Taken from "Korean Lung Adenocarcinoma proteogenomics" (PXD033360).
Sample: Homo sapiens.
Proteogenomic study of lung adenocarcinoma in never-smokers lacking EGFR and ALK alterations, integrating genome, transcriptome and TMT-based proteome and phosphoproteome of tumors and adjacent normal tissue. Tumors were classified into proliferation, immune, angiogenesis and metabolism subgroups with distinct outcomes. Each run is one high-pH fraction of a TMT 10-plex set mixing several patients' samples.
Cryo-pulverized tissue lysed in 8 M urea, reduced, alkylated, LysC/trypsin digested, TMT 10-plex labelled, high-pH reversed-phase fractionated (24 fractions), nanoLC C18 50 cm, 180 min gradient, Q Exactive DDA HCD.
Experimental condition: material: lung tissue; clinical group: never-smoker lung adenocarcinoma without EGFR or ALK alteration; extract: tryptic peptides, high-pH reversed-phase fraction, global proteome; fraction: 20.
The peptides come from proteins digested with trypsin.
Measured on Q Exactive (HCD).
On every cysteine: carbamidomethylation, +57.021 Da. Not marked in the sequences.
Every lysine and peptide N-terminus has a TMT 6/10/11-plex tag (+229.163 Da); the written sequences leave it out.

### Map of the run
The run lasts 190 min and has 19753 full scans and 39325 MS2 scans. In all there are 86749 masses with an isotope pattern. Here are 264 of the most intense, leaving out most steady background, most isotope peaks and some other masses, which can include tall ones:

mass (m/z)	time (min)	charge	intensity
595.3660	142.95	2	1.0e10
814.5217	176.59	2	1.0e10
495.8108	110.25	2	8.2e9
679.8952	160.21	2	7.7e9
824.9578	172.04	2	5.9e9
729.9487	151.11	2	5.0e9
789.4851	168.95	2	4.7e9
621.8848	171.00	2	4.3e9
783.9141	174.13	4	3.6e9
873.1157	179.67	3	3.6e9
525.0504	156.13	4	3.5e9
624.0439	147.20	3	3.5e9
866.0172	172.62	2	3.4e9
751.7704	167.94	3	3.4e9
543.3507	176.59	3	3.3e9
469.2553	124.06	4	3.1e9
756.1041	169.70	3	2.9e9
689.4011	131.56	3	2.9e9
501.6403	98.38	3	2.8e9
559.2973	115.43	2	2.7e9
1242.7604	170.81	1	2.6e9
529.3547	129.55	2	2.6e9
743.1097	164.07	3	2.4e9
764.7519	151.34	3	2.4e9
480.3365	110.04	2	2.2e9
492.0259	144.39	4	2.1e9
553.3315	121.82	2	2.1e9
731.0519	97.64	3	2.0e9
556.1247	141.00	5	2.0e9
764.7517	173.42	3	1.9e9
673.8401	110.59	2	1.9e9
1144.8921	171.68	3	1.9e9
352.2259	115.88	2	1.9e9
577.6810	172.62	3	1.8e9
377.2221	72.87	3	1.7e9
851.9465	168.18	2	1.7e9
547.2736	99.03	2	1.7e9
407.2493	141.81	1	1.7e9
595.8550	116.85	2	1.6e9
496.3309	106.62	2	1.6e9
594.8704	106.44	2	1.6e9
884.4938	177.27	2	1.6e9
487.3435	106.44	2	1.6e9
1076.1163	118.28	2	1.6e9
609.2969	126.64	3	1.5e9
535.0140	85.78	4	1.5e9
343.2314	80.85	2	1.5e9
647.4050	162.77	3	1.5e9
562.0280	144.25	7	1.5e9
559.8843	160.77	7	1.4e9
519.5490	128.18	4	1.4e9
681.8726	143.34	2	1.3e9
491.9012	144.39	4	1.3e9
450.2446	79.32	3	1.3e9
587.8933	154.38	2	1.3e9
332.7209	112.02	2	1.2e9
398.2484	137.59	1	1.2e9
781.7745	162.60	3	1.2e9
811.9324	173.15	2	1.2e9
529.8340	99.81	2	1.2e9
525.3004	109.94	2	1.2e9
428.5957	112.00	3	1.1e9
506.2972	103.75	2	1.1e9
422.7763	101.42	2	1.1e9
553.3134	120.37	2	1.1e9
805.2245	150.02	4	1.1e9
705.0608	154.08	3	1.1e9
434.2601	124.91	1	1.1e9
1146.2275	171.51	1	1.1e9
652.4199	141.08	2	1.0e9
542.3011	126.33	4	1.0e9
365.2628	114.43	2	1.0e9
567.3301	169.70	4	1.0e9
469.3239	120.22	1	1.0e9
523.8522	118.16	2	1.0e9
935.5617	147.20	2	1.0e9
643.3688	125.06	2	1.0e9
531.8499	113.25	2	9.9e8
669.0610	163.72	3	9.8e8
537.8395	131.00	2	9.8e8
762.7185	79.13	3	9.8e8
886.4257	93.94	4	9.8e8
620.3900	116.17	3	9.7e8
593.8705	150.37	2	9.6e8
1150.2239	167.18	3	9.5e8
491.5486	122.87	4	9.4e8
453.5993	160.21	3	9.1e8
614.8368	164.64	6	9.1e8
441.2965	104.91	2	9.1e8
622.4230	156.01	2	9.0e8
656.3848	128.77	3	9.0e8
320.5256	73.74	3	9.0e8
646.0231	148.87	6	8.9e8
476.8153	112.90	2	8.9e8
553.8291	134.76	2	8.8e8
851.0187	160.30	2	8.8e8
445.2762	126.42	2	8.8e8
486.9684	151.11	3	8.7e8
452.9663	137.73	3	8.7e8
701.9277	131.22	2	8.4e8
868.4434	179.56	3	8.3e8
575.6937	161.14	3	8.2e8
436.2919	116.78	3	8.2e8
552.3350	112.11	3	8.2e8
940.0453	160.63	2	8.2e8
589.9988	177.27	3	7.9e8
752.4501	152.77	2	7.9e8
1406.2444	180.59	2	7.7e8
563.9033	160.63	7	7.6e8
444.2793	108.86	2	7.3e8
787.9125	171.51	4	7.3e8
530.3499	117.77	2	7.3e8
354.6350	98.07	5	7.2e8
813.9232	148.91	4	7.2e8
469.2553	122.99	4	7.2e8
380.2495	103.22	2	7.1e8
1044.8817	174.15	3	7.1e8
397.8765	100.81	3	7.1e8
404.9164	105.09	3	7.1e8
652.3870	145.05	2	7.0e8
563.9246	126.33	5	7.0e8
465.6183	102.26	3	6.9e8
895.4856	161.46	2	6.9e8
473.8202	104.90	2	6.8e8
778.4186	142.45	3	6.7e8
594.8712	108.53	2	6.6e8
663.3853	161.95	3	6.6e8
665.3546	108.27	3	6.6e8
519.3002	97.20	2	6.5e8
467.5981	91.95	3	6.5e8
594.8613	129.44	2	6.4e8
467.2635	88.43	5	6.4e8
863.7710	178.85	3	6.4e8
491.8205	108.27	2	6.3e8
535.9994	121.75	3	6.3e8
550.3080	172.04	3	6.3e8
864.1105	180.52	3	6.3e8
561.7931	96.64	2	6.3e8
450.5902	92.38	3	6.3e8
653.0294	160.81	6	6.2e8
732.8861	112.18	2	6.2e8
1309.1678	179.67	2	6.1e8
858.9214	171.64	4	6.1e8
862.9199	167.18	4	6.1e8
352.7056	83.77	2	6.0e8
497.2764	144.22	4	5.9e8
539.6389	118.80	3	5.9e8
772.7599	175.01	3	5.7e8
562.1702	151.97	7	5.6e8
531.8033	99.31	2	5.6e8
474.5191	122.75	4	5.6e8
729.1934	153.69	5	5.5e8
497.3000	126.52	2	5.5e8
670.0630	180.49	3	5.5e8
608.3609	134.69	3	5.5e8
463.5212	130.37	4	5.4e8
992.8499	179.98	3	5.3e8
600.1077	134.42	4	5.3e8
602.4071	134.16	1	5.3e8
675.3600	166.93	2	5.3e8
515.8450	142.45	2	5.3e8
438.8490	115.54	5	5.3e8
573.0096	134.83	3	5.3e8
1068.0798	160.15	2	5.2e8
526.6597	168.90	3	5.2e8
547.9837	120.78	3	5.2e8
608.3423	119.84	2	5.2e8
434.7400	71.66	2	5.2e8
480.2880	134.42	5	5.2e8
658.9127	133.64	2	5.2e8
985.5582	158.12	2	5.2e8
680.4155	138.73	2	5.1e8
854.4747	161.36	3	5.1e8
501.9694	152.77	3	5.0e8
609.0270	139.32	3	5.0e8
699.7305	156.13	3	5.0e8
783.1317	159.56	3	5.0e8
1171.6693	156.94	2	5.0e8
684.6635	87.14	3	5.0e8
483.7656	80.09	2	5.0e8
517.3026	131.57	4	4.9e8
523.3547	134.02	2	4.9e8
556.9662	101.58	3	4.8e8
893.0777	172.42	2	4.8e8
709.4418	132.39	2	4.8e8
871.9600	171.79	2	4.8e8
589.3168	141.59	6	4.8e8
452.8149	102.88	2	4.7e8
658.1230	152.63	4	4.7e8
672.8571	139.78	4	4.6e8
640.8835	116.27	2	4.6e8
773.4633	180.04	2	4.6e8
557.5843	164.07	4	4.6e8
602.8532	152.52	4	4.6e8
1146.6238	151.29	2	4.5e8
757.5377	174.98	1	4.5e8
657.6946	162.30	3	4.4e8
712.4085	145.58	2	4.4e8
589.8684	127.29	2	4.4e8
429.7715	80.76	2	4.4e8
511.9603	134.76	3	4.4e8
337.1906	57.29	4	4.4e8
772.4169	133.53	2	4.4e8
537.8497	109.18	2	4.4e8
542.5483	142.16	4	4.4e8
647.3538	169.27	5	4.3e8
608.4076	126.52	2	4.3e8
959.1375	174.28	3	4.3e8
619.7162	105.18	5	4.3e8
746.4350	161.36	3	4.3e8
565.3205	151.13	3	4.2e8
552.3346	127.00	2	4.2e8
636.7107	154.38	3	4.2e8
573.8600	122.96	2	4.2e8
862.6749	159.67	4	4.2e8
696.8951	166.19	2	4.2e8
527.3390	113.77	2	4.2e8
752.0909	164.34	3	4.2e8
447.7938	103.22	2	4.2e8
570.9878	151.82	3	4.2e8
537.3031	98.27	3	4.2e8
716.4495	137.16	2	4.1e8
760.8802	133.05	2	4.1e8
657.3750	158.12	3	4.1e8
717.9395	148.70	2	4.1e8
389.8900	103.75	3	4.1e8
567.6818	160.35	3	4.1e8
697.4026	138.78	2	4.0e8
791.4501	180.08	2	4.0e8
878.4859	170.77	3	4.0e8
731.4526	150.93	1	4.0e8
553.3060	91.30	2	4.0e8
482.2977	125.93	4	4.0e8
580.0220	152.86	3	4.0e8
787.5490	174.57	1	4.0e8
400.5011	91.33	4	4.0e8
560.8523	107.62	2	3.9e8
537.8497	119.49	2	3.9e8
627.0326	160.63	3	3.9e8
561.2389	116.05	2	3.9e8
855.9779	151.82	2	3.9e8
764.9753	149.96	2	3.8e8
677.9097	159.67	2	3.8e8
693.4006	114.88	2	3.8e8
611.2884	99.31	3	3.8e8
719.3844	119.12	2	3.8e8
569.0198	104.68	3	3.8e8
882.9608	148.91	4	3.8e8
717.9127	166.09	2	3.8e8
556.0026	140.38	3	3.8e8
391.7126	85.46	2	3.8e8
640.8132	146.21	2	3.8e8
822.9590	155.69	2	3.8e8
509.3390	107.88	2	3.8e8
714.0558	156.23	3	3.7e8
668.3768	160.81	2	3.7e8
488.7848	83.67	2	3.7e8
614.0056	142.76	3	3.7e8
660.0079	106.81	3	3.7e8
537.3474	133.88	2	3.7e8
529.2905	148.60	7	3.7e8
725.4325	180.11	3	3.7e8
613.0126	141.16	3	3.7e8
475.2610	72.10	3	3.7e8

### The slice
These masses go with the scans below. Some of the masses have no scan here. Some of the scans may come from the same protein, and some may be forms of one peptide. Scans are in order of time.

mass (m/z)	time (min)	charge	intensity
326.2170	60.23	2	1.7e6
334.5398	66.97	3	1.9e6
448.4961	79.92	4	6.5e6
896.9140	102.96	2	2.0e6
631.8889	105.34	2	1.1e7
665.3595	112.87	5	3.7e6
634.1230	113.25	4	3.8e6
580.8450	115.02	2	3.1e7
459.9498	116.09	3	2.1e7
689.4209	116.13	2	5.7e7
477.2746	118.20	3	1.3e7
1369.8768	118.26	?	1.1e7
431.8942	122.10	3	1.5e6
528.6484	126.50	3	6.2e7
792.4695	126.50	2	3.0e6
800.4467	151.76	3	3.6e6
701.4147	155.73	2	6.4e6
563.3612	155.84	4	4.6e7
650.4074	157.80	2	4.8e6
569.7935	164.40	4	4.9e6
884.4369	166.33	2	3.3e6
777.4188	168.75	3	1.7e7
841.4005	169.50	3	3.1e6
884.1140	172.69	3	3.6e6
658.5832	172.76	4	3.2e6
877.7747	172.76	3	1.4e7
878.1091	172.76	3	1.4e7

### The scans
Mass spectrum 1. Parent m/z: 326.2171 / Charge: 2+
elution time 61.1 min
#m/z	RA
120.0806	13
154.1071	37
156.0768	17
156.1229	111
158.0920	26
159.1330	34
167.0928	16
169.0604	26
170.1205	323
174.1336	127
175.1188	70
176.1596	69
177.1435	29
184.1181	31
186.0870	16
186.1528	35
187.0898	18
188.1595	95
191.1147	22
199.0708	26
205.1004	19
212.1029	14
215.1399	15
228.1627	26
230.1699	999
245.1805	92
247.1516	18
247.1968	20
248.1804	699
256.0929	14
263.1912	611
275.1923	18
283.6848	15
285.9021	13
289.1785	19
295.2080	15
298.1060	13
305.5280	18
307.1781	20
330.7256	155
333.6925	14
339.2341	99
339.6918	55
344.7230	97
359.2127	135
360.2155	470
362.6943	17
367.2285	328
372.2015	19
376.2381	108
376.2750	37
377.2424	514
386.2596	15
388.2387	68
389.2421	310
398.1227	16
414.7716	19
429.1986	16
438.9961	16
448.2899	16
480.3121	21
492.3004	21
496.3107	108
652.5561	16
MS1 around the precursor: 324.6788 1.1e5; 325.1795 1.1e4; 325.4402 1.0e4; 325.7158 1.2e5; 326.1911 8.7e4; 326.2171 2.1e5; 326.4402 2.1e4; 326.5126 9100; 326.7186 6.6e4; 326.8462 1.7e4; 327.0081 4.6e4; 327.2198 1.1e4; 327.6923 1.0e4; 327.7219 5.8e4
Sequence: no peptide assigned

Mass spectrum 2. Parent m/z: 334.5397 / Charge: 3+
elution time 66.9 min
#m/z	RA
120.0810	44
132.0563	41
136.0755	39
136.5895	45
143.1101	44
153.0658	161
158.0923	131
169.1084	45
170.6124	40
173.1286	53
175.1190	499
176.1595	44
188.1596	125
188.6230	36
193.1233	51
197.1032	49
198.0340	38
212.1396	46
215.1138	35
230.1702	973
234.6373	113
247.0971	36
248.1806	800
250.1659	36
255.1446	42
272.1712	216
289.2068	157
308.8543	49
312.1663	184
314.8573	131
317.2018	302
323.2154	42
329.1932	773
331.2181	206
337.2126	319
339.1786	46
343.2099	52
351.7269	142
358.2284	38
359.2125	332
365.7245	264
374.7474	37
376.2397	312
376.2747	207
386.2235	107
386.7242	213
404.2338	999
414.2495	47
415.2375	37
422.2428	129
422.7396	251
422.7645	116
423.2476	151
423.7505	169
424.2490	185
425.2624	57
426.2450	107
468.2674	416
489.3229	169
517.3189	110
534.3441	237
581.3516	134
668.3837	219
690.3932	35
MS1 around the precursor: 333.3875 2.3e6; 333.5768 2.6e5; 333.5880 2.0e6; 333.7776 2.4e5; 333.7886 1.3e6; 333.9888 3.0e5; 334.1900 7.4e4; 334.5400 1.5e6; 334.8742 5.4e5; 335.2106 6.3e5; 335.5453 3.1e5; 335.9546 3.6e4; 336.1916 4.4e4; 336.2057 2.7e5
Sequence: SSLRGPR
Match confidence: 0.99
Explained peaks:
- 175.1190: y1
- 272.1712: y2
- 136.5895: y2^2
- 329.1932: y3
- 343.2099: y6^2
- 317.2018: b1
- 404.2338: b2
- 517.3189: b3
- 337.2126: b4^2
- 365.7245: b5^2
- 414.2495: b6^2
- 158.0923: y1-17
- 255.1446: y2-17
- 312.1663: y3-17
- 468.2674: y4-17
- 234.6373: y4-17^2
- 581.3516: y5-17
- 668.3837: y6-17
- 386.2235: b2-18
- 289.2068: a1
- 376.2397: a2
- 489.3229: a3
- 230.1702: cleaved tag

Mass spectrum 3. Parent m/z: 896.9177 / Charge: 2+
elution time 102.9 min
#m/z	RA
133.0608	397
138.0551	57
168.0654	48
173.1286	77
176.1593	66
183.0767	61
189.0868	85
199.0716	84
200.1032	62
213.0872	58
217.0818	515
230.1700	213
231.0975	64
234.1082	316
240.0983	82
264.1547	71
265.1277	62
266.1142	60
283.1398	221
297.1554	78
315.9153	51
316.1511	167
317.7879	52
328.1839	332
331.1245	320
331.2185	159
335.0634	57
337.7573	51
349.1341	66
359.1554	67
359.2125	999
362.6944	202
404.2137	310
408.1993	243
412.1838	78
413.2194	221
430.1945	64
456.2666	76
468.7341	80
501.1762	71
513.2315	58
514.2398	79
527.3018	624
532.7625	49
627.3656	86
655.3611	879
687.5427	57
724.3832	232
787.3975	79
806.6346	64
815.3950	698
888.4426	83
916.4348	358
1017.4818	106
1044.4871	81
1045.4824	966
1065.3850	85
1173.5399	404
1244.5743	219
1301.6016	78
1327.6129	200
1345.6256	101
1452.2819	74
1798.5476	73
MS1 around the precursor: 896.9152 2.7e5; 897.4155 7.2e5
Sequence: EPAQCTEQATVDTN
Match confidence: 0.99
Explained peaks:
- 133.0608: y1
- 234.1082: y2
- 349.1341: y3
- 359.2125: b1
- 456.2666: b2
- 527.3018: b3
- 655.3611: b4
- 815.3950: b5
- 916.4348: b6
- 1045.4824: b7
- 1173.5399: b8
- 1244.5743: b9
- 1345.6256: b10
- 217.0818: y2-17
- 331.1245: y3-18
- 430.1945: y4-18
- 1327.6129: b10-18
- 331.2185: a1
- 627.3656: a4
- 787.3975: a5
- 888.4426: a6
- 1017.4818: a7
- 200.1032: internal AQ
- 213.0872: internal TE-18
- 231.0975: internal TE
- 297.1554: internal PAQ
- 316.1511: internal TVD
- 359.1554: internal TEQ
- 230.1700: cleaved tag

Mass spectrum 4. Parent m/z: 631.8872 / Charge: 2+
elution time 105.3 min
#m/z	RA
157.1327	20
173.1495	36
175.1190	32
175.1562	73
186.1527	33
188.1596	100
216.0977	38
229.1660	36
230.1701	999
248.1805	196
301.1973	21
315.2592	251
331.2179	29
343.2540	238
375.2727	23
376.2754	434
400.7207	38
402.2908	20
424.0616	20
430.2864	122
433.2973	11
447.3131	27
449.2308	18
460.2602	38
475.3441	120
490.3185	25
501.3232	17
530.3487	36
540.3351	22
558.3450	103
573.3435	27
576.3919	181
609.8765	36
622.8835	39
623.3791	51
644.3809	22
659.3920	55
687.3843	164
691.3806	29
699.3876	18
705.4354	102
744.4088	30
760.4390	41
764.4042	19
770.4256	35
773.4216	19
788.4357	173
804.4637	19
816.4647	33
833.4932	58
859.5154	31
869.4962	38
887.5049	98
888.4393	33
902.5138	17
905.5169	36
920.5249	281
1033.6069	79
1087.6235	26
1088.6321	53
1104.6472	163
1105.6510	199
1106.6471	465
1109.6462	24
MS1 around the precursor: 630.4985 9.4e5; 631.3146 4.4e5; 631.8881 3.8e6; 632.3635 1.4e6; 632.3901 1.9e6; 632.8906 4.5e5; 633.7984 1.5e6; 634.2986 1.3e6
Sequence: ISQETVK
Match confidence: 0.99
Explained peaks:
- 376.2754: y1
- 475.3441: y2
- 576.3919: y3
- 705.4354: y4
- 833.4932: y5
- 920.5249: y6
- 343.2540: b1
- 430.2864: b2
- 558.3450: b3
- 687.3843: b4
- 788.4357: b5
- 887.5049: b6
- 816.4647: y5-17
- 902.5138: y6-18
- 540.3351: b3-18
- 770.4256: b5-18
- 869.4962: b6-18
- 315.2592: a1
- 402.2908: a2
- 530.3487: a3
- 659.3920: a4
- 760.4390: a5
- 622.8835: p-18^2
- 623.3791: p-17^2
- 216.0977: internal SQ
- 230.1701: cleaved tag

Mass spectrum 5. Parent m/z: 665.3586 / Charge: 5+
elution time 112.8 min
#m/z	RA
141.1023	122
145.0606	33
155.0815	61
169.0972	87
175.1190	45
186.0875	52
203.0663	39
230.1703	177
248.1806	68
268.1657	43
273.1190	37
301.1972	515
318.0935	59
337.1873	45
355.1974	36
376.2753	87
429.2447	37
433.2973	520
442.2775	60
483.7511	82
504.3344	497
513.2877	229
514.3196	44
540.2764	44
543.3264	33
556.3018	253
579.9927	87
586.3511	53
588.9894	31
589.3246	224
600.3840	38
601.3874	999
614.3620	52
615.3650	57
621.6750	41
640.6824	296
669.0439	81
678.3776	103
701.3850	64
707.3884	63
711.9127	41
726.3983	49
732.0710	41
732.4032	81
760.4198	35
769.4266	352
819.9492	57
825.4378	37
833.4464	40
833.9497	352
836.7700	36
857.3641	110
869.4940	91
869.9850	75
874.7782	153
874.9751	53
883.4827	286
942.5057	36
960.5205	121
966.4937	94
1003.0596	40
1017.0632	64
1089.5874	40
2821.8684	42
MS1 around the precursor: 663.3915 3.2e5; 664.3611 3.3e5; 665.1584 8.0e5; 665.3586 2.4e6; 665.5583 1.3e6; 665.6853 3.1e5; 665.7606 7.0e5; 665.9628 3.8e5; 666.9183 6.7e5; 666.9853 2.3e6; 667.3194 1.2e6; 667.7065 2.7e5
Sequence: RAEHQDKVDEVPGLSGQSDDVPAGK picked at isotope +1
Match confidence: 0.98
Explained peaks:
- 376.2753: y1
- 433.2973: y2
- 504.3344: y3
- 601.3874: y4
- 301.1972: y4^2
- 586.3511: b3
- 966.4937: b6
- 483.7511: b6^2
- 711.9127: b8^2
- 769.4266: b9^2
- 513.2877: b9^3
- 833.9497: b10^2
- 556.3018: b10^3
- 883.4827: b11^2
- 589.3246: b11^3
- 621.6750: b12^3
- 960.5205: b13^2
- 640.6824: b13^3
- 1017.0632: b14^2
- 678.3776: b14^3
- 707.3884: b15^3
- 726.3983: b16^3
- 874.7782: b20^3
- 760.4198: b9-18^2
- 825.4378: b10-17^2
- 874.9751: b11-17^2
- 141.1023: internal PA-28
- 145.0606: internal SG
- 155.0815: internal PG
- 169.0972: internal PA
- 186.0875: internal GQ
- 203.0663: internal SD
- 268.1657: internal PGL
- 273.1190: internal SGQ
- 318.0935: internal SDD
- 355.1974: internal PGLS
- 540.2764: internal PGLSGQ
- 230.1703: cleaved tag

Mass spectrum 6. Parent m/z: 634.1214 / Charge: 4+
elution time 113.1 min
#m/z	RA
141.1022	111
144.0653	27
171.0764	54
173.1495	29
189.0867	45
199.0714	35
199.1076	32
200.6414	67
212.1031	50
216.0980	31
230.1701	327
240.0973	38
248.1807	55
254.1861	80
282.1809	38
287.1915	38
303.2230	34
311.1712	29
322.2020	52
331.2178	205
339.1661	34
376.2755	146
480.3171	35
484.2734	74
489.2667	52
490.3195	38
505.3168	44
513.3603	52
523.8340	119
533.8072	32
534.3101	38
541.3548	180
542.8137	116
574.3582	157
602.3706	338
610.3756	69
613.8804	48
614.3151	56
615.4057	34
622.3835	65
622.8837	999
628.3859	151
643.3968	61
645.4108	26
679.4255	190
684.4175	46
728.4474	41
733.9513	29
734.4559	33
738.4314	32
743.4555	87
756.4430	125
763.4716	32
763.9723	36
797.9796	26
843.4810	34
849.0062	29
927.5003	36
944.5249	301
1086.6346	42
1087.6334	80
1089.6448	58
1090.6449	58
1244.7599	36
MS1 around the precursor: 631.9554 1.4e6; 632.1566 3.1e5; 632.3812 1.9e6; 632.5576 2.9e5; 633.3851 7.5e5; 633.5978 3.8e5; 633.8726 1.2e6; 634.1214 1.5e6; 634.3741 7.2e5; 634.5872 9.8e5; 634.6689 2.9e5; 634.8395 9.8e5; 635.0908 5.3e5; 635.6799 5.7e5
Sequence: TPLSQSM[+15.9949]SVLPTSKPEK
Match confidence: 0.90
Explained peaks:
- 376.2755: y1
- 505.3168: y2
- 602.3706: y3
- 480.3171: y4^2
- 523.8340: y5^2
- 574.3582: y6^2
- 1244.7599: y7
- 622.8837: y7^2
- 679.4255: y8^2
- 331.2178: b1
- 541.3548: b3
- 628.3859: b4
- 756.4430: b5
- 843.4810: b6
- 613.8804: y7-18^2
- 763.4716: y10-18^2
- 944.5249: y13-18^2
- 610.3756: b4-18
- 738.4314: b5-18
- 303.2230: a1
- 513.3603: a3
- 728.4474: a5
- 171.0764: internal TS-18
- 189.0867: internal TS
- 199.1076: internal PT
- 216.0980: internal SQ
- 643.3968: internal PTSK
- 230.1701: cleaved tag
- 763.9723: y10-18^2 M+1

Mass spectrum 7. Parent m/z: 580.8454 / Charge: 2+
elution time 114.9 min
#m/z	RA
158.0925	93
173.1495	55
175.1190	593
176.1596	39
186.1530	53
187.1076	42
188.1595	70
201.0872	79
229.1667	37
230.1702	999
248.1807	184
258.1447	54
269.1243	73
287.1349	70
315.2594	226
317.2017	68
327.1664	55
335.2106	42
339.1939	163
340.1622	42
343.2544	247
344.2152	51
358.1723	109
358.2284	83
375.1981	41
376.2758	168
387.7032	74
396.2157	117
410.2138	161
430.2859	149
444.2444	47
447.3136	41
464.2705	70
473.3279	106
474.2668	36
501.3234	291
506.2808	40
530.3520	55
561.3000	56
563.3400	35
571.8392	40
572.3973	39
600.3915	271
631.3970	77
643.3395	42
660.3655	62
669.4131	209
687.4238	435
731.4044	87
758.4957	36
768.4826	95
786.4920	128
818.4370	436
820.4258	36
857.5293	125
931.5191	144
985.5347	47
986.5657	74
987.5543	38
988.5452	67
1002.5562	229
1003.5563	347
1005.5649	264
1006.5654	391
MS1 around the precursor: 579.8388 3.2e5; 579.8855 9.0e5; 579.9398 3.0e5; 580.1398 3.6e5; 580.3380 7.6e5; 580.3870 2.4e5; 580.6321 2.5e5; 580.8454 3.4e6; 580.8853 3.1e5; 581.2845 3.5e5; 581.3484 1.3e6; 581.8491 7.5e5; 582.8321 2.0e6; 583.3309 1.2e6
Sequence: ISAVSVAER
Match confidence: 0.99
Explained peaks:
- 175.1190: y1
- 375.1981: y3
- 474.2668: y4
- 561.3000: y5
- 660.3655: y6
- 731.4044: y7
- 818.4370: y8
- 343.2544: b1
- 430.2859: b2
- 501.3234: b3
- 600.3915: b4
- 687.4238: b5
- 786.4920: b6
- 857.5293: b7
- 986.5657: b8
- 158.0925: y1-17
- 287.1349: y2-17
- 358.1723: y3-17
- 643.3395: y6-17
- 669.4131: b5-18
- 768.4826: b6-18
- 315.2594: a1
- 473.3279: a3
- 572.3973: a4
- 758.4957: a6
- 571.8392: p-18^2
- 187.1076: internal VS
- 201.0872: internal AE
- 258.1447: internal SAV
- 230.1702: cleaved tag

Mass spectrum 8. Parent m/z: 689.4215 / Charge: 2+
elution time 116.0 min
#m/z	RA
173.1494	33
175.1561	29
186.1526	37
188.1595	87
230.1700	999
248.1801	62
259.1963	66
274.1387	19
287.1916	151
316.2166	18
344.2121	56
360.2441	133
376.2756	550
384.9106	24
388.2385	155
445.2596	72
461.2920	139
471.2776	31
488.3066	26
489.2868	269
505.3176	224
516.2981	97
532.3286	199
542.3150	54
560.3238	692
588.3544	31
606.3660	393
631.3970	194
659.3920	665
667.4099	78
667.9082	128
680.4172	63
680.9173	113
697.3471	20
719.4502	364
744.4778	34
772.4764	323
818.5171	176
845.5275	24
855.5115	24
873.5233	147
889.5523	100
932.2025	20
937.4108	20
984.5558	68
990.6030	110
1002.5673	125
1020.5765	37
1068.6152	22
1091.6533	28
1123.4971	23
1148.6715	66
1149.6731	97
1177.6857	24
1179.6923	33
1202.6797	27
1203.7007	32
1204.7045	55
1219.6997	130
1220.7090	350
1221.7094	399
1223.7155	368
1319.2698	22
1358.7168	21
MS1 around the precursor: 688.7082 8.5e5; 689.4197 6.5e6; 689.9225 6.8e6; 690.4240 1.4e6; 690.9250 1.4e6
Sequence: GTTAVLTEK
Match confidence: 0.99
Explained peaks:
- 376.2756: y1
- 505.3176: y2
- 606.3660: y3
- 719.4502: y4
- 818.5171: y5
- 889.5523: y6
- 990.6030: y7
- 1091.6533: y8
- 287.1916: b1
- 388.2385: b2
- 489.2868: b3
- 560.3238: b4
- 659.3920: b5
- 772.4764: b6
- 873.5233: b7
- 1002.5673: b8
- 588.3544: y3-18
- 471.2776: b3-18
- 542.3150: b4-18
- 855.5115: b7-18
- 984.5558: b8-18
- 259.1963: a1
- 360.2441: a2
- 461.2920: a3
- 532.3286: a4
- 631.3970: a5
- 744.4778: a6
- 845.5275: a7
- 680.4172: p-18^2
- 274.1387: internal TTA
- 230.1700: cleaved tag

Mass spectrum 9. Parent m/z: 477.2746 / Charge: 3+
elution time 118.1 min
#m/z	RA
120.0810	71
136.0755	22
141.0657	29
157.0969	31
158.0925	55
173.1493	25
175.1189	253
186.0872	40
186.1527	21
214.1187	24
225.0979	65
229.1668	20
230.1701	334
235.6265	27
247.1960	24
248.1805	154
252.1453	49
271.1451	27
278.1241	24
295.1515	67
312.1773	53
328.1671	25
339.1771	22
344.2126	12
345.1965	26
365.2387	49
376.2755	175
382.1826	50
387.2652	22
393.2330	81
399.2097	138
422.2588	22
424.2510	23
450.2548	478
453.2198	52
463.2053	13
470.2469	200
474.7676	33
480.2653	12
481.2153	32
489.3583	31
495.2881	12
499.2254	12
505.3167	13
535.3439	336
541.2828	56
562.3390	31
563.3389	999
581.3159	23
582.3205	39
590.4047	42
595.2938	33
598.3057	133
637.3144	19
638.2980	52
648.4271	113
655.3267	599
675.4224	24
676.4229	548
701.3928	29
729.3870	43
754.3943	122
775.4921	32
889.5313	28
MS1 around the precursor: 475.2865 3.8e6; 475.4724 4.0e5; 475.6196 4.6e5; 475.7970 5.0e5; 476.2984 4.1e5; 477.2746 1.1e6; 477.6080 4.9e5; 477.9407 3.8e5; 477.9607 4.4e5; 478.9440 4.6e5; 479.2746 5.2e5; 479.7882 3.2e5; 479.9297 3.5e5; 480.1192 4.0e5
Sequence: YGLLVGGAASHR
Match confidence: 0.99
Explained peaks:
- 175.1189: y1
- 312.1773: y2
- 399.2097: y3
- 470.2469: y4
- 235.6265: y4^2
- 541.2828: y5
- 271.1451: y5^2
- 598.3057: y6
- 655.3267: y7
- 328.1671: y7^2
- 754.3943: y8
- 393.2330: b1
- 450.2548: b2
- 563.3389: b3
- 676.4229: b4
- 775.4921: b5
- 889.5313: b7
- 158.0925: y1-17
- 295.1515: y2-17
- 382.1826: y3-17
- 453.2198: y4-17
- 637.3144: y7-18
- 638.2980: y7-17
- 365.2387: a1
- 422.2588: a2
- 535.3439: a3
- 648.4271: a4
- 157.0969: internal VG
- 186.0872: internal GGA
- 214.1187: internal VGG
- 225.0979: internal SH
- 136.0755: immonium Y
- 230.1701: cleaved tag

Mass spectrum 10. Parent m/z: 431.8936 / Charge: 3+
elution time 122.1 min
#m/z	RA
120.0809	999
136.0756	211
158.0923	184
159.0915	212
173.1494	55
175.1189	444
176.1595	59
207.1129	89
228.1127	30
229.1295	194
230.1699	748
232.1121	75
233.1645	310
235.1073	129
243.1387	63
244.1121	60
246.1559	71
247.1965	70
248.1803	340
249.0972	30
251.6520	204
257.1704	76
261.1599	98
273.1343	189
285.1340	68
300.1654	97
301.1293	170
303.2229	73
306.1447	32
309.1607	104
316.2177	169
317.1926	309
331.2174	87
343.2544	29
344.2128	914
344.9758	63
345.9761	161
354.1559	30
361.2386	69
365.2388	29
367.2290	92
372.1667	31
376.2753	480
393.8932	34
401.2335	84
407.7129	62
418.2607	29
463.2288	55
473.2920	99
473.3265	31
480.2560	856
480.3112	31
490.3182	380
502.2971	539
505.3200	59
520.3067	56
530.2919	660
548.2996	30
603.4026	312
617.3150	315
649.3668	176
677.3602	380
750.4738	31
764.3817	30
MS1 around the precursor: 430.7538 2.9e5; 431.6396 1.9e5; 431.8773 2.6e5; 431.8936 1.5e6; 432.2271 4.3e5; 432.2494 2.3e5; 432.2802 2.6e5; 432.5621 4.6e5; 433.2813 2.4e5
Sequence: NWFHYAAR
Match confidence: 0.99
Explained peaks:
- 175.1189: y1
- 246.1559: y2
- 317.1926: y3
- 480.2560: y4
- 617.3150: y5
- 309.1607: y5^2
- 764.3817: y6
- 344.2128: b1
- 530.2919: b2
- 677.3602: b3
- 407.7129: b4^2
- 158.0923: y1-17
- 229.1295: y2-17
- 300.1654: y3-17
- 463.2288: y4-17
- 316.2177: a1
- 502.2971: a2
- 649.3668: a3
- 207.1129: internal YA-28
- 235.1073: internal YA
- 273.1343: internal HY-28
- 285.1340: internal FH
- 301.1293: internal HY
- 306.1447: internal YAA
- 372.1667: internal HYA
- 120.0809: immonium F
- 136.0756: immonium Y
- 159.0915: immonium W
- 230.1699: cleaved tag

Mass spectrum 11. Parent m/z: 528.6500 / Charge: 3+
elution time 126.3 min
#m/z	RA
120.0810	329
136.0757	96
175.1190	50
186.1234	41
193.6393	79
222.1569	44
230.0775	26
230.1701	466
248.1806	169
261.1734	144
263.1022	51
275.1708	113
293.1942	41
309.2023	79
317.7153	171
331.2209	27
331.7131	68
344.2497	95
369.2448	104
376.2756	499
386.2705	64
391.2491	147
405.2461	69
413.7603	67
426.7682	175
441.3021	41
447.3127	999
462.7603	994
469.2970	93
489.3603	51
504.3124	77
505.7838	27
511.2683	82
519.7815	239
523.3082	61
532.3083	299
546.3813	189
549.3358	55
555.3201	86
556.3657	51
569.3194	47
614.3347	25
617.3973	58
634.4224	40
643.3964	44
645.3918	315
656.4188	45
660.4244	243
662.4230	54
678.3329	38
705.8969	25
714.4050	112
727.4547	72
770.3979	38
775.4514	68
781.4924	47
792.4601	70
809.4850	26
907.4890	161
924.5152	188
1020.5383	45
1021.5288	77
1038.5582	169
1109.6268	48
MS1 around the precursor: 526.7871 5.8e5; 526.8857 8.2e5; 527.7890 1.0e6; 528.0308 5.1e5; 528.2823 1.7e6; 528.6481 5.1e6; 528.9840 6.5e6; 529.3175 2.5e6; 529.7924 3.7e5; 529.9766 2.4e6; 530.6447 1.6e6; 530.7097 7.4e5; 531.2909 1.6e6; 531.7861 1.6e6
Sequence: RYIFDNVAK
Match confidence: 0.99
Explained peaks:
- 376.2756: y1
- 447.3127: y2
- 546.3813: y3
- 660.4244: y4
- 775.4514: y5
- 386.2705: b1
- 193.6393: b1^2
- 549.3358: b2
- 275.1708: b2^2
- 662.4230: b3
- 331.7131: b3^2
- 809.4850: b4
- 405.2461: b4^2
- 924.5152: b5
- 462.7603: b5^2
- 1038.5582: b6
- 519.7815: b6^2
- 569.3194: b7^2
- 643.3964: y4-17
- 532.3083: b2-17
- 645.3918: b3-17
- 792.4601: b4-17
- 907.4890: b5-17
- 1020.5383: b6-18
- 1021.5288: b6-17
- 511.2683: b6-17^2
- 634.4224: a3
- 781.4924: a4
- 230.0775: internal DN
- 263.1022: internal FD
- 120.0810: immonium F
- 136.0757: immonium Y
- 230.1701: cleaved tag

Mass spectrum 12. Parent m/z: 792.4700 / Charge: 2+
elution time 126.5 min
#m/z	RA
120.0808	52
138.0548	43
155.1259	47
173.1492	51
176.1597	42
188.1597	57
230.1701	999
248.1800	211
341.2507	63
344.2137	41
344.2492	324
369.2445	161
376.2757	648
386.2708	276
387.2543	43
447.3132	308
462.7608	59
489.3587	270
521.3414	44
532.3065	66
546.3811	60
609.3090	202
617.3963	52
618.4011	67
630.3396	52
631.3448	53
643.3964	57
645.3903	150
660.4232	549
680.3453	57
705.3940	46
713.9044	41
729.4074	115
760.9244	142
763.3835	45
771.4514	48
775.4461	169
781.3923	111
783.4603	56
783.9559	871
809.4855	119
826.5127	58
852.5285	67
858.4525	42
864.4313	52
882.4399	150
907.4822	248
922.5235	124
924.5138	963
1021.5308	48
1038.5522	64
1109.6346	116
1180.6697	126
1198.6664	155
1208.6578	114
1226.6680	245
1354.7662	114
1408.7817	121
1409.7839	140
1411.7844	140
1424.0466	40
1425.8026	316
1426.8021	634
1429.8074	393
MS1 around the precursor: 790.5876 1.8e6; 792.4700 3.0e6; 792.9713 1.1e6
The same neutral mass as scan 11, in a different charge state and at about the same time. Shared peaks include scan 11's b5, b5^2, b6, y1, y2, y3, y4 and y5.
Sequence: RYIFDNVAK
Match confidence: 0.99
Explained peaks:
- 376.2757: y1
- 447.3132: y2
- 546.3811: y3
- 660.4232: y4
- 775.4461: y5
- 922.5235: y6
- 1198.6664: y8
- 386.2708: b1
- 809.4855: b4
- 924.5138: b5
- 462.7608: b5^2
- 1038.5522: b6
- 1208.6578: b8
- 643.3964: y4-17
- 532.3065: b2-17
- 645.3903: b3-17
- 907.4822: b5-17
- 1021.5308: b6-17
- 521.3414: a2
- 1180.6697: a8
- 783.4603: p-18^2
- 783.9559: p-17^2
- 120.0808: immonium F
- 230.1701: cleaved tag
Likely also present: NATNVEQSFM[+15.9949]TM[+15.9949]AAEIK, 3+, precursor 792.41. Ions: y2 489.3587, y3 618.4011, b4 630.3396, b5 729.4074, b6 858.4525

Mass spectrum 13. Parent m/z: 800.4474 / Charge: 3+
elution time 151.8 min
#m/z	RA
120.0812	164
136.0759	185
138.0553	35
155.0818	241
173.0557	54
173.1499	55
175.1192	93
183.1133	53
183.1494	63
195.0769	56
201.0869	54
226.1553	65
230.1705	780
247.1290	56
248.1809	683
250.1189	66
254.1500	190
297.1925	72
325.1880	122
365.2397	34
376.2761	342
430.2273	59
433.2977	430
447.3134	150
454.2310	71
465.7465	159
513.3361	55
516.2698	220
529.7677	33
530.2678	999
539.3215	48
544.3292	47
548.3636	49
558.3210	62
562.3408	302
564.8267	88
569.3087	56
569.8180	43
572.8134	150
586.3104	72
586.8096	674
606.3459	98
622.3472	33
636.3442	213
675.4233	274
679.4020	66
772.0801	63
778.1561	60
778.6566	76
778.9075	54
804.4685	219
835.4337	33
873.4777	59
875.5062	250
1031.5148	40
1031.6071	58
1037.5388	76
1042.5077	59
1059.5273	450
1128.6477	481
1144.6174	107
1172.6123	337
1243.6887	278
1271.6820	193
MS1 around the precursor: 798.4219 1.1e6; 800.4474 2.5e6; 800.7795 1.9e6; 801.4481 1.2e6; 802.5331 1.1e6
Sequence: GRDTEAAELVPGVAELEGK
Match confidence: 0.99
Explained peaks:
- 376.2761: y1
- 433.2977: y2
- 562.3408: y3
- 675.4233: y4
- 804.4685: y5
- 875.5062: y6
- 1128.6477: y9
- 564.8267: y9^2
- 558.3210: b3
- 430.2273: b6^2
- 465.7465: b7^2
- 1059.5273: b8
- 530.2678: b8^2
- 1172.6123: b9
- 586.8096: b9^2
- 1271.6820: b10
- 636.3442: b10^2
- 544.3292: y3-18
- 1042.5077: b8-17
- 1144.6174: a9
- 1243.6887: a10
- 155.0818: internal PG
- 201.0869: internal EA
- 254.1500: internal VPG
- 325.1880: internal PGVA
- 454.2310: internal PGVAE
- 230.1705: cleaved tag

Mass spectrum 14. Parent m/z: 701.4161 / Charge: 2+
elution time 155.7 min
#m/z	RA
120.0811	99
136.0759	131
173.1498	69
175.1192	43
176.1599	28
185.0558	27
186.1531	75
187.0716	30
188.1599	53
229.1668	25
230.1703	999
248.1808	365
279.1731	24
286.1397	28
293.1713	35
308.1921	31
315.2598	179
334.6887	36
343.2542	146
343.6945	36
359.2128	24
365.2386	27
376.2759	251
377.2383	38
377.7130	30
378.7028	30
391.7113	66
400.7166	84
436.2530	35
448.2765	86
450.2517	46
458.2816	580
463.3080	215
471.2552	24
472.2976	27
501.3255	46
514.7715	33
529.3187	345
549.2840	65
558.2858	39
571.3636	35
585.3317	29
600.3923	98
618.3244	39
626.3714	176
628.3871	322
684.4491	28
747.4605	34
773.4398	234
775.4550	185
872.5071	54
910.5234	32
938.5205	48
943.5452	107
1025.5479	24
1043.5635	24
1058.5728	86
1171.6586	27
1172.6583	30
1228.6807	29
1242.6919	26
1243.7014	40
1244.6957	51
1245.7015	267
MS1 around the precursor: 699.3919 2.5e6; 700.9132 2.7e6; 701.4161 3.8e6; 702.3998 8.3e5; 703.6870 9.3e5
Sequence: IDAVFYSK picked at isotope +1
Match confidence: 0.99
Explained peaks:
- 376.2759: y1
- 463.3080: y2
- 626.3714: y3
- 773.4398: y4
- 872.5071: y5
- 943.5452: y6
- 1058.5728: y7
- 343.2542: b1
- 458.2816: b2
- 529.3187: b3
- 628.3871: b4
- 775.4550: b5
- 938.5205: b6
- 1025.5479: b7
- 315.2598: a1
- 501.3255: a3
- 600.3923: a4
- 747.4605: a5
- 910.5234: a6
- 187.0716: internal DA
- 286.1397: internal DAV
- 120.0811: immonium F
- 136.0759: immonium Y
- 230.1703: cleaved tag

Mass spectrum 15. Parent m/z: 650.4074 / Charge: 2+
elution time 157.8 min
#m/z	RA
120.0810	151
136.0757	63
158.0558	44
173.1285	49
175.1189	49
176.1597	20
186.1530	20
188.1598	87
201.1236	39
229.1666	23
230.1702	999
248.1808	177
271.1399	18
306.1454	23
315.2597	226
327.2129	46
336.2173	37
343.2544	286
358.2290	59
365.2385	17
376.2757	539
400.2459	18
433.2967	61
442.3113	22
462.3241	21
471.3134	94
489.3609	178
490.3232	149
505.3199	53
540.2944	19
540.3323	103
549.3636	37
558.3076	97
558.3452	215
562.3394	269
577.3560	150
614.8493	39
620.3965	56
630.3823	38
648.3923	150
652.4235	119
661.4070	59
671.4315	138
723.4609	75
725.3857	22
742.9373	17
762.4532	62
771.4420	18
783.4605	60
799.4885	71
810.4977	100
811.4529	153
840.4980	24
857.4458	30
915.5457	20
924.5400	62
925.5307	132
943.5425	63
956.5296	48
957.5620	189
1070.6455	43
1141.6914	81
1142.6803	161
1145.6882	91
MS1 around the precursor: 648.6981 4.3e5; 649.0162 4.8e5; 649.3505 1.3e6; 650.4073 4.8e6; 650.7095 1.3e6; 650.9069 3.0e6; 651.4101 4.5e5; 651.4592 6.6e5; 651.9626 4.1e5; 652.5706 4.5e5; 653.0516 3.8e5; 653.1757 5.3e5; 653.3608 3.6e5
Sequence: IFSAYIK
Match confidence: 0.99
Explained peaks:
- 376.2757: y1
- 489.3609: y2
- 652.4235: y3
- 723.4609: y4
- 810.4977: y5
- 957.5620: y6
- 343.2544: b1
- 490.3232: b2
- 577.3560: b3
- 648.3923: b4
- 811.4529: b5
- 924.5400: b6
- 630.3823: b4-18
- 315.2597: a1
- 462.3241: a2
- 549.3636: a3
- 620.3965: a4
- 783.4605: a5
- 306.1454: internal FSA
- 120.0810: immonium F
- 136.0757: immonium Y
- 230.1702: cleaved tag

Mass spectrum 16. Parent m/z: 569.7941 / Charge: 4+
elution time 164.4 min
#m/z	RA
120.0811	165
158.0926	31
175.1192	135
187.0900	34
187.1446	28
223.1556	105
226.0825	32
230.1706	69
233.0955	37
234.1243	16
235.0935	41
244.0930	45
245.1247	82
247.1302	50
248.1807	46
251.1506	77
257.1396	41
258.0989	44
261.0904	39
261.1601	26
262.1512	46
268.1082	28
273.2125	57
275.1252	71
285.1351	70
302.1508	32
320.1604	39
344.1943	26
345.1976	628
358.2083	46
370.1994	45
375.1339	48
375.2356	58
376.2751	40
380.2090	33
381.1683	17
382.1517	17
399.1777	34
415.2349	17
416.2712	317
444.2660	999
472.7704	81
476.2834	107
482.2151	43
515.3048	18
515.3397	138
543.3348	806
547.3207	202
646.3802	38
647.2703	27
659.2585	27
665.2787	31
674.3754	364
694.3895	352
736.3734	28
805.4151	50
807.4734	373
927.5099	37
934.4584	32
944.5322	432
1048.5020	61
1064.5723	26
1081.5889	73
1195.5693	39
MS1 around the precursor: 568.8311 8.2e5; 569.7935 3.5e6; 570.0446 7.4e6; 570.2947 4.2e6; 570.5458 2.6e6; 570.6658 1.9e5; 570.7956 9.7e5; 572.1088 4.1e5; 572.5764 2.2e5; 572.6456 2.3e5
Sequence: DVVMMENFHHIFATLSR
Match confidence: 0.99
Explained peaks:
- 175.1192: y1
- 262.1512: y2
- 375.2356: y3
- 476.2834: y4
- 547.3207: y5
- 694.3895: y6
- 807.4734: y7
- 944.5322: y8
- 472.7704: y8^2
- 1081.5889: y9
- 736.3734: y12^2
- 345.1976: b1
- 444.2660: b2
- 543.3348: b3
- 674.3754: b4
- 805.4151: b5
- 934.4584: b6
- 1048.5020: b7
- 1195.5693: b8
- 158.0926: y1-17
- 245.1247: y2-17
- 358.2083: y3-17
- 927.5099: y8-17
- 1064.5723: y9-17
- 416.2712: a2
- 515.3397: a3
- 646.3802: a4
- 223.1556: internal HI-28
- 226.0825: internal EN-18
- 233.0955: internal ME-28
- 244.0930: internal EN
- 247.1302: internal HH-28
- 251.1506: internal HI
- 257.1396: internal FH-28
- 261.0904: internal ME
- 261.1601: internal IF
- 275.1252: internal HH
- 285.1351: internal FH
- 302.1508: internal FAT-18
- 320.1604: internal FAT
- 375.1339: internal MEN
- 399.1777: internal NFH
- 120.0811: immonium F
- 230.1706: cleaved tag

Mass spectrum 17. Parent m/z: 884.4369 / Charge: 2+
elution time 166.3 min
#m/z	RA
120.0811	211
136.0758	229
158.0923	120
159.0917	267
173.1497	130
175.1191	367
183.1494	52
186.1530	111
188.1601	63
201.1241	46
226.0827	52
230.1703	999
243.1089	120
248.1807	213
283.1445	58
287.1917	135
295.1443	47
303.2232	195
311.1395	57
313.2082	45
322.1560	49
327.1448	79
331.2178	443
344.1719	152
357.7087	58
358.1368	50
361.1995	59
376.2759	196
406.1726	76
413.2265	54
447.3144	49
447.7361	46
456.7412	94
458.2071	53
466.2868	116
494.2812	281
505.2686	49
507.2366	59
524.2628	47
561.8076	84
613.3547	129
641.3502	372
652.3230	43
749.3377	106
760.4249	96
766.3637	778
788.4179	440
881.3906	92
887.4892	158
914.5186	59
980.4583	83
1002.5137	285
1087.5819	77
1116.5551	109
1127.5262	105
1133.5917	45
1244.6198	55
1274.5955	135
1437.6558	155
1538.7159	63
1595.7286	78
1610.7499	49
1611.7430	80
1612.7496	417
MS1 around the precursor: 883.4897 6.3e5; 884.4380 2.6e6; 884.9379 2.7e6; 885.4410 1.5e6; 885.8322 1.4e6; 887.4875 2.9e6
Sequence: TYFFVDNQYWR
Match confidence: 0.99
Explained peaks:
- 175.1191: y1
- 361.1995: y2
- 524.2628: y3
- 652.3230: y4
- 766.3637: y5
- 881.3906: y6
- 980.4583: y7
- 1127.5262: y8
- 1274.5955: y9
- 1437.6558: y10
- 331.2178: b1
- 494.2812: b2
- 641.3502: b3
- 788.4179: b4
- 887.4892: b5
- 1002.5137: b6
- 1116.5551: b7
- 1244.6198: b8
- 158.0923: y1-17
- 344.1719: y2-17
- 507.2366: y3-17
- 749.3377: y5-17
- 303.2232: a1
- 466.2868: a2
- 613.3547: a3
- 760.4249: a4
- 243.1089: internal NQ
- 283.1445: internal YF-28
- 295.1443: internal FF
- 311.1395: internal YF
- 358.1368: internal DNQ
- 406.1726: internal NQY
- 458.2071: internal YFF
- 120.0811: immonium F
- 136.0758: immonium Y
- 159.0917: immonium W
- 230.1703: cleaved tag

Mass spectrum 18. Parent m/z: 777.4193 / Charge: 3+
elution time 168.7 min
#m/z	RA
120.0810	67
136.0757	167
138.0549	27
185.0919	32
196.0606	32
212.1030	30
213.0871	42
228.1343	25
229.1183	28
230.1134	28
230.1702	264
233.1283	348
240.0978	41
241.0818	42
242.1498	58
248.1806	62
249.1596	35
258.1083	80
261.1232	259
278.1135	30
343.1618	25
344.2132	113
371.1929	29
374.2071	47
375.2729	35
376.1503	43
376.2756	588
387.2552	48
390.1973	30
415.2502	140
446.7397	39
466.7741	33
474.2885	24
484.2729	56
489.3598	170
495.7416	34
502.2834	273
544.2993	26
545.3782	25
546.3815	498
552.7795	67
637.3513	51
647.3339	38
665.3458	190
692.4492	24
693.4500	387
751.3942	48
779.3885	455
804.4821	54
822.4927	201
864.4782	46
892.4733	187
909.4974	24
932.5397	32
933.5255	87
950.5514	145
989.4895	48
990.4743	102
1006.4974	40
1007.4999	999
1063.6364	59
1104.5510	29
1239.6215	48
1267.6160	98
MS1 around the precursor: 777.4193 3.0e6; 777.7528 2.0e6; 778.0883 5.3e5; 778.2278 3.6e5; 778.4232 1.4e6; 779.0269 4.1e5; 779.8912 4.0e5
Sequence: NASYNLDPYIQEFGIK
Match confidence: 0.99
Explained peaks:
- 376.2756: y1
- 489.3598: y2
- 546.3815: y3
- 693.4500: y4
- 822.4927: y5
- 950.5514: y6
- 1063.6364: y7
- 344.2132: b1
- 415.2502: b2
- 502.2834: b3
- 665.3458: b4
- 779.3885: b5
- 892.4733: b6
- 1007.4999: b7
- 1104.5510: b8
- 1267.6160: b9
- 804.4821: y5-18
- 932.5397: y6-18
- 933.5255: y6-17
- 466.7741: y6-18^2
- 484.2729: b3-18
- 647.3339: b4-18
- 989.4895: b7-18
- 990.4743: b7-17
- 387.2552: a2
- 474.2885: a3
- 637.3513: a4
- 751.3942: a5
- 864.4782: a6
- 1239.6215: a9
- 185.0919: internal DP-28
- 213.0871: internal DP
- 228.1343: internal NL
- 229.1183: internal LD
- 230.1134: internal QE-28
- 233.1283: internal PY-28
- 240.0978: internal QE-18
- 242.1498: internal IQ
- 258.1083: internal QE
- 261.1232: internal PY
- 278.1135: internal YN
- 343.1618: internal NLD
- 371.1929: internal IQE
- 374.2071: internal PYI
- 376.1503: internal DPY
- 120.0810: immonium F
- 136.0757: immonium Y
- 230.1702: cleaved tag

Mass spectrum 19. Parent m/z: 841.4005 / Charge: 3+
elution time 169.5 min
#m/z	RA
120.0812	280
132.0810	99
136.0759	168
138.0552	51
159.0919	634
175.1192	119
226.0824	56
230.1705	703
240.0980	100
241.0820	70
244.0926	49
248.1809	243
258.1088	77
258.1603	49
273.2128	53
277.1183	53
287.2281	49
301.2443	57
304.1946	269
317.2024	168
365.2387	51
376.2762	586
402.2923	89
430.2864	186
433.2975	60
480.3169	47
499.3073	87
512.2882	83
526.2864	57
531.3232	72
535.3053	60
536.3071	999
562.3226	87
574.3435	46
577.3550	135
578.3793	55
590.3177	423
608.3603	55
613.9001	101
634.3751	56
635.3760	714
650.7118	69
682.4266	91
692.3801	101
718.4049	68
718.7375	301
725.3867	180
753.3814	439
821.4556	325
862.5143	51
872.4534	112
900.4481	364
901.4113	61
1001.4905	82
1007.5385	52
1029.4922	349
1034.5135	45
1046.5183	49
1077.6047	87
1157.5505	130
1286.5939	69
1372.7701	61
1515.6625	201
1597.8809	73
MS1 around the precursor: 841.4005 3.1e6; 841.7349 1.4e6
Sequence: SICYFEQENDWWVCK
Match confidence: 0.99
Explained peaks:
- 376.2762: y1
- 536.3071: y2
- 635.3760: y3
- 821.4556: y4
- 1007.5385: y5
- 317.2024: b1
- 430.2864: b2
- 590.3177: b3
- 753.3814: b4
- 900.4481: b5
- 1029.4922: b6
- 1157.5505: b7
- 1286.5939: b8
- 1515.6625: b10
- 402.2923: a2
- 562.3226: a3
- 725.3867: a4
- 872.4534: a5
- 1001.4905: a6
- 226.0824: internal EN-18
- 240.0980: internal EQ-18
- 244.0926: internal EN
- 258.1088: internal EQ
- 277.1183: internal FE
- 120.0812: immonium F
- 136.0759: immonium Y
- 159.0919: immonium W
- 230.1705: cleaved tag

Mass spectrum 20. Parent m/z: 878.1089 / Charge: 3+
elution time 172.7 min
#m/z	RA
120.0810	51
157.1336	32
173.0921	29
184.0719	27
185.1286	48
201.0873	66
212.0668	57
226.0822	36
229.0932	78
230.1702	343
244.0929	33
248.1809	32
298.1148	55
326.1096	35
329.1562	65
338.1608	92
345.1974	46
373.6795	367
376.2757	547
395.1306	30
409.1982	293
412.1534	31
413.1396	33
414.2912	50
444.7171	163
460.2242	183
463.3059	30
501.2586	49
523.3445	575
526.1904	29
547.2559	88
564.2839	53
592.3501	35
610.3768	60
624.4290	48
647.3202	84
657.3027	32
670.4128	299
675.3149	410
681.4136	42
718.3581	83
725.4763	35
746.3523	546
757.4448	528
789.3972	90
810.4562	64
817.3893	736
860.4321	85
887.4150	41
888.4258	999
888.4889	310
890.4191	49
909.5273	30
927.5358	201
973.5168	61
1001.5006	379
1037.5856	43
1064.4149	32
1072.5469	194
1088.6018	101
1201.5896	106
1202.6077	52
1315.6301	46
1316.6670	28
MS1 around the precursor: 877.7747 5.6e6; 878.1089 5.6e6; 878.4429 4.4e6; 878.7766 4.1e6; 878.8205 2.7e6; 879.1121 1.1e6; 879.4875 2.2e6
Sequence: DDSQAAAIAENNNSIMSFFK picked at isotope +1
Match confidence: 0.95
Explained peaks:
- 376.2757: y1
- 523.3445: y2
- 670.4128: y3
- 757.4448: y4
- 888.4889: y5
- 1088.6018: y7
- 345.1974: b1
- 460.2242: b2
- 547.2559: b3
- 675.3149: b4
- 746.3523: b5
- 817.3893: b6
- 888.4258: b7
- 1072.5469: b9
- 1201.5896: b10
- 1315.6301: b11
- 657.3027: b4-18
- 647.3202: a4
- 718.3581: a5
- 789.3972: a6
- 860.4321: a7
- 157.1336: internal AI-28
- 173.0921: internal AE-28
- 185.1286: internal AI
- 201.0873: internal AE
- 226.0822: internal EN-18
- 229.0932: internal NN
- 244.0929: internal EN
- 120.0810: immonium F
- 230.1702: cleaved tag

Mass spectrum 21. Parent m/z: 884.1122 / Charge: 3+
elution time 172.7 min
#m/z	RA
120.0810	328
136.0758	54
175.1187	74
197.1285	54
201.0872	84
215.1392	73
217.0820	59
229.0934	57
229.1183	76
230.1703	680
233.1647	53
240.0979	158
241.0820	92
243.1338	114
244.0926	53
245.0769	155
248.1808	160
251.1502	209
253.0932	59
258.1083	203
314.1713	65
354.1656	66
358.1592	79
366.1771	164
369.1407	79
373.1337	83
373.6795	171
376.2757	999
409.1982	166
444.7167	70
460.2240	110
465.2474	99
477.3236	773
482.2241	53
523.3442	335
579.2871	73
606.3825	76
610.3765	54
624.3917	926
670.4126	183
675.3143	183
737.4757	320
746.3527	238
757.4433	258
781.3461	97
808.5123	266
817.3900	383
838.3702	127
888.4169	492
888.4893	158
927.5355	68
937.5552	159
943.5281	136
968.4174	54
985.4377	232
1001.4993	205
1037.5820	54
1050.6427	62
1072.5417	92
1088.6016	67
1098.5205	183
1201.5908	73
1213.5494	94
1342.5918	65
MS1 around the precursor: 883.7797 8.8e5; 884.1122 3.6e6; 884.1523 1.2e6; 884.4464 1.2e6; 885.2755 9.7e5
Sequence: DDSQAAAIAENNNSIM[+15.9949]SFFK picked at isotope +3
Match confidence: 0.95
Explained peaks:
- 376.2757: y1
- 523.3442: y2
- 670.4126: y3
- 757.4433: y4
- 460.2240: b2
- 675.3143: b4
- 746.3527: b5
- 817.3900: b6
- 1072.5417: b9
- 1201.5908: b10
- 314.1713: internal IAE
- 120.0810: immonium F
- 230.1703: cleaved tag

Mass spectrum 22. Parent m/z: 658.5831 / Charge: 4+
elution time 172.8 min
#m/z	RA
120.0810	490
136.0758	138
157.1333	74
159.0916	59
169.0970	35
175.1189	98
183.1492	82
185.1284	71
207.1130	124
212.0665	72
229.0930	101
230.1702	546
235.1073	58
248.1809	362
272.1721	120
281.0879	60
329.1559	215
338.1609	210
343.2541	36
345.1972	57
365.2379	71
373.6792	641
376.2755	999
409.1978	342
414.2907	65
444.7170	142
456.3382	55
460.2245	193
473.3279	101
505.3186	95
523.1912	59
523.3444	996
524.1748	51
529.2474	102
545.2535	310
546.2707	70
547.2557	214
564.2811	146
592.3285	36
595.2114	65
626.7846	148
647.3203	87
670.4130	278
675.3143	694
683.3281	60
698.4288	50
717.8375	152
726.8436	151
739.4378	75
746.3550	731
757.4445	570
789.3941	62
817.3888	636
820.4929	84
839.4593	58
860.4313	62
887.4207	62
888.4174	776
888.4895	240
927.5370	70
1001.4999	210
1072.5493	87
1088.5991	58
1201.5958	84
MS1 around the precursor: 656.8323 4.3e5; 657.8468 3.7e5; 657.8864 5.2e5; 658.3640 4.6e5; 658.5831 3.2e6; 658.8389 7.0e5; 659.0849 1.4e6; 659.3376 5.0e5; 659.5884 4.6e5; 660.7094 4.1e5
Sequence: DDSQAAAIAENNNSIMSFFK
Match confidence: 0.99
Explained peaks:
- 376.2755: y1
- 523.3444: y2
- 670.4130: y3
- 757.4445: y4
- 888.4895: y5
- 1088.5991: y7
- 345.1972: b1
- 460.2245: b2
- 547.2557: b3
- 675.3143: b4
- 746.3550: b5
- 817.3888: b6
- 1072.5493: b9
- 1201.5958: b10
- 739.4378: y4-18
- 529.2474: b3-18
- 647.3203: a4
- 789.3941: a6
- 157.1333: internal AI-28
- 185.1284: internal AI
- 207.1130: internal SF-28
- 229.0930: internal NN
- 235.1073: internal SF
- 120.0810: immonium F
- 230.1702: cleaved tag

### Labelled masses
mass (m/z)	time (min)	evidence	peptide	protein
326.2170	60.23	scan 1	no label	-
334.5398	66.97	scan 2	SSLRGPR	DVL3
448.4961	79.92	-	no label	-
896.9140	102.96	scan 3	EPAQCTEQATVDTN	BCAS1
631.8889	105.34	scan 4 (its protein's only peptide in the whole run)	ISQETVK	CCDC91 (rests on one peptide)
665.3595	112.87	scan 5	RAEHQDKVDEVPGLSGQSDDVPAGK picked at isotope +1	BCAS1
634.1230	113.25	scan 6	TPLSQSM[+15.9949]SVLPTSKPEK	RAB11FIP1
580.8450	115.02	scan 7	ISAVSVAER	DHX9
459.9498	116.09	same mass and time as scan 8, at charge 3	GTTAVLTEK	PSMB7
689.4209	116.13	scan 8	GTTAVLTEK	PSMB7
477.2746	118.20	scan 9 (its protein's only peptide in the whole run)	YGLLVGGAASHR	QPRT (rests on one peptide)
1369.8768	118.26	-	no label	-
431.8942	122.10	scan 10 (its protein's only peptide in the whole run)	NWFHYAAR	SMG9 (rests on one peptide)
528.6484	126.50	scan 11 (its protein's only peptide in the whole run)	RYIFDNVAK	RCN1 (rests on one peptide)
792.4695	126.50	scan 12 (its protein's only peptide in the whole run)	RYIFDNVAK	RCN1 (rests on one peptide)
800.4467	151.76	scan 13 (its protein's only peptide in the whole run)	GRDTEAAELVPGVAELEGK	PRX (rests on one peptide)
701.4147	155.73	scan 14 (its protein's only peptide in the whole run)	IDAVFYSK picked at isotope +1	MMP12 (rests on one peptide)
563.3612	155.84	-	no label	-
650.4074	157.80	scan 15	IFSAYIK	ARPC1B
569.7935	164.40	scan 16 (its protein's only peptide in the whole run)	DVVMMENFHHIFATLSR	EXOC1 (rests on one peptide)
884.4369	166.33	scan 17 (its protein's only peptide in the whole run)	TYFFVDNQYWR	MMP12 (rests on one peptide)
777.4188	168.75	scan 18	NASYNLDPYIQEFGIK	AGO1
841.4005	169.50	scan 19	SICYFEQENDWWVCK	ARPC1B
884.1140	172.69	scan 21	DDSQAAAIAENNNSIM[+15.9949]SFFK picked at isotope +3	BCAS1
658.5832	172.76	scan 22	DDSQAAAIAENNNSIMSFFK	BCAS1
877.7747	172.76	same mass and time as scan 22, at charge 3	DDSQAAAIAENNNSIMSFFK	BCAS1
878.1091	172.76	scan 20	DDSQAAAIAENNNSIMSFFK picked at isotope +1	BCAS1

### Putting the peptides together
- Scans 3, 5, 20, 21 and 22: 3 peptides of Breast carcinoma-amplified sequence 1 (BCAS1, O75363). These scans cover residues 217-241, 273-292 and 521-534 of its 584 residues.
- Scans 14 and 17: 2 peptides of Macrophage metalloelastase (MMP12, P39900). These scans cover residues 392-402 and 429-436 of its 470 residues.
- Scans 15 and 19: 2 peptides of Actin-related protein 2/3 complex subunit 1B (ARPC1B, O15143). These scans cover residues 121-135 and 168-174 of its 372 residues.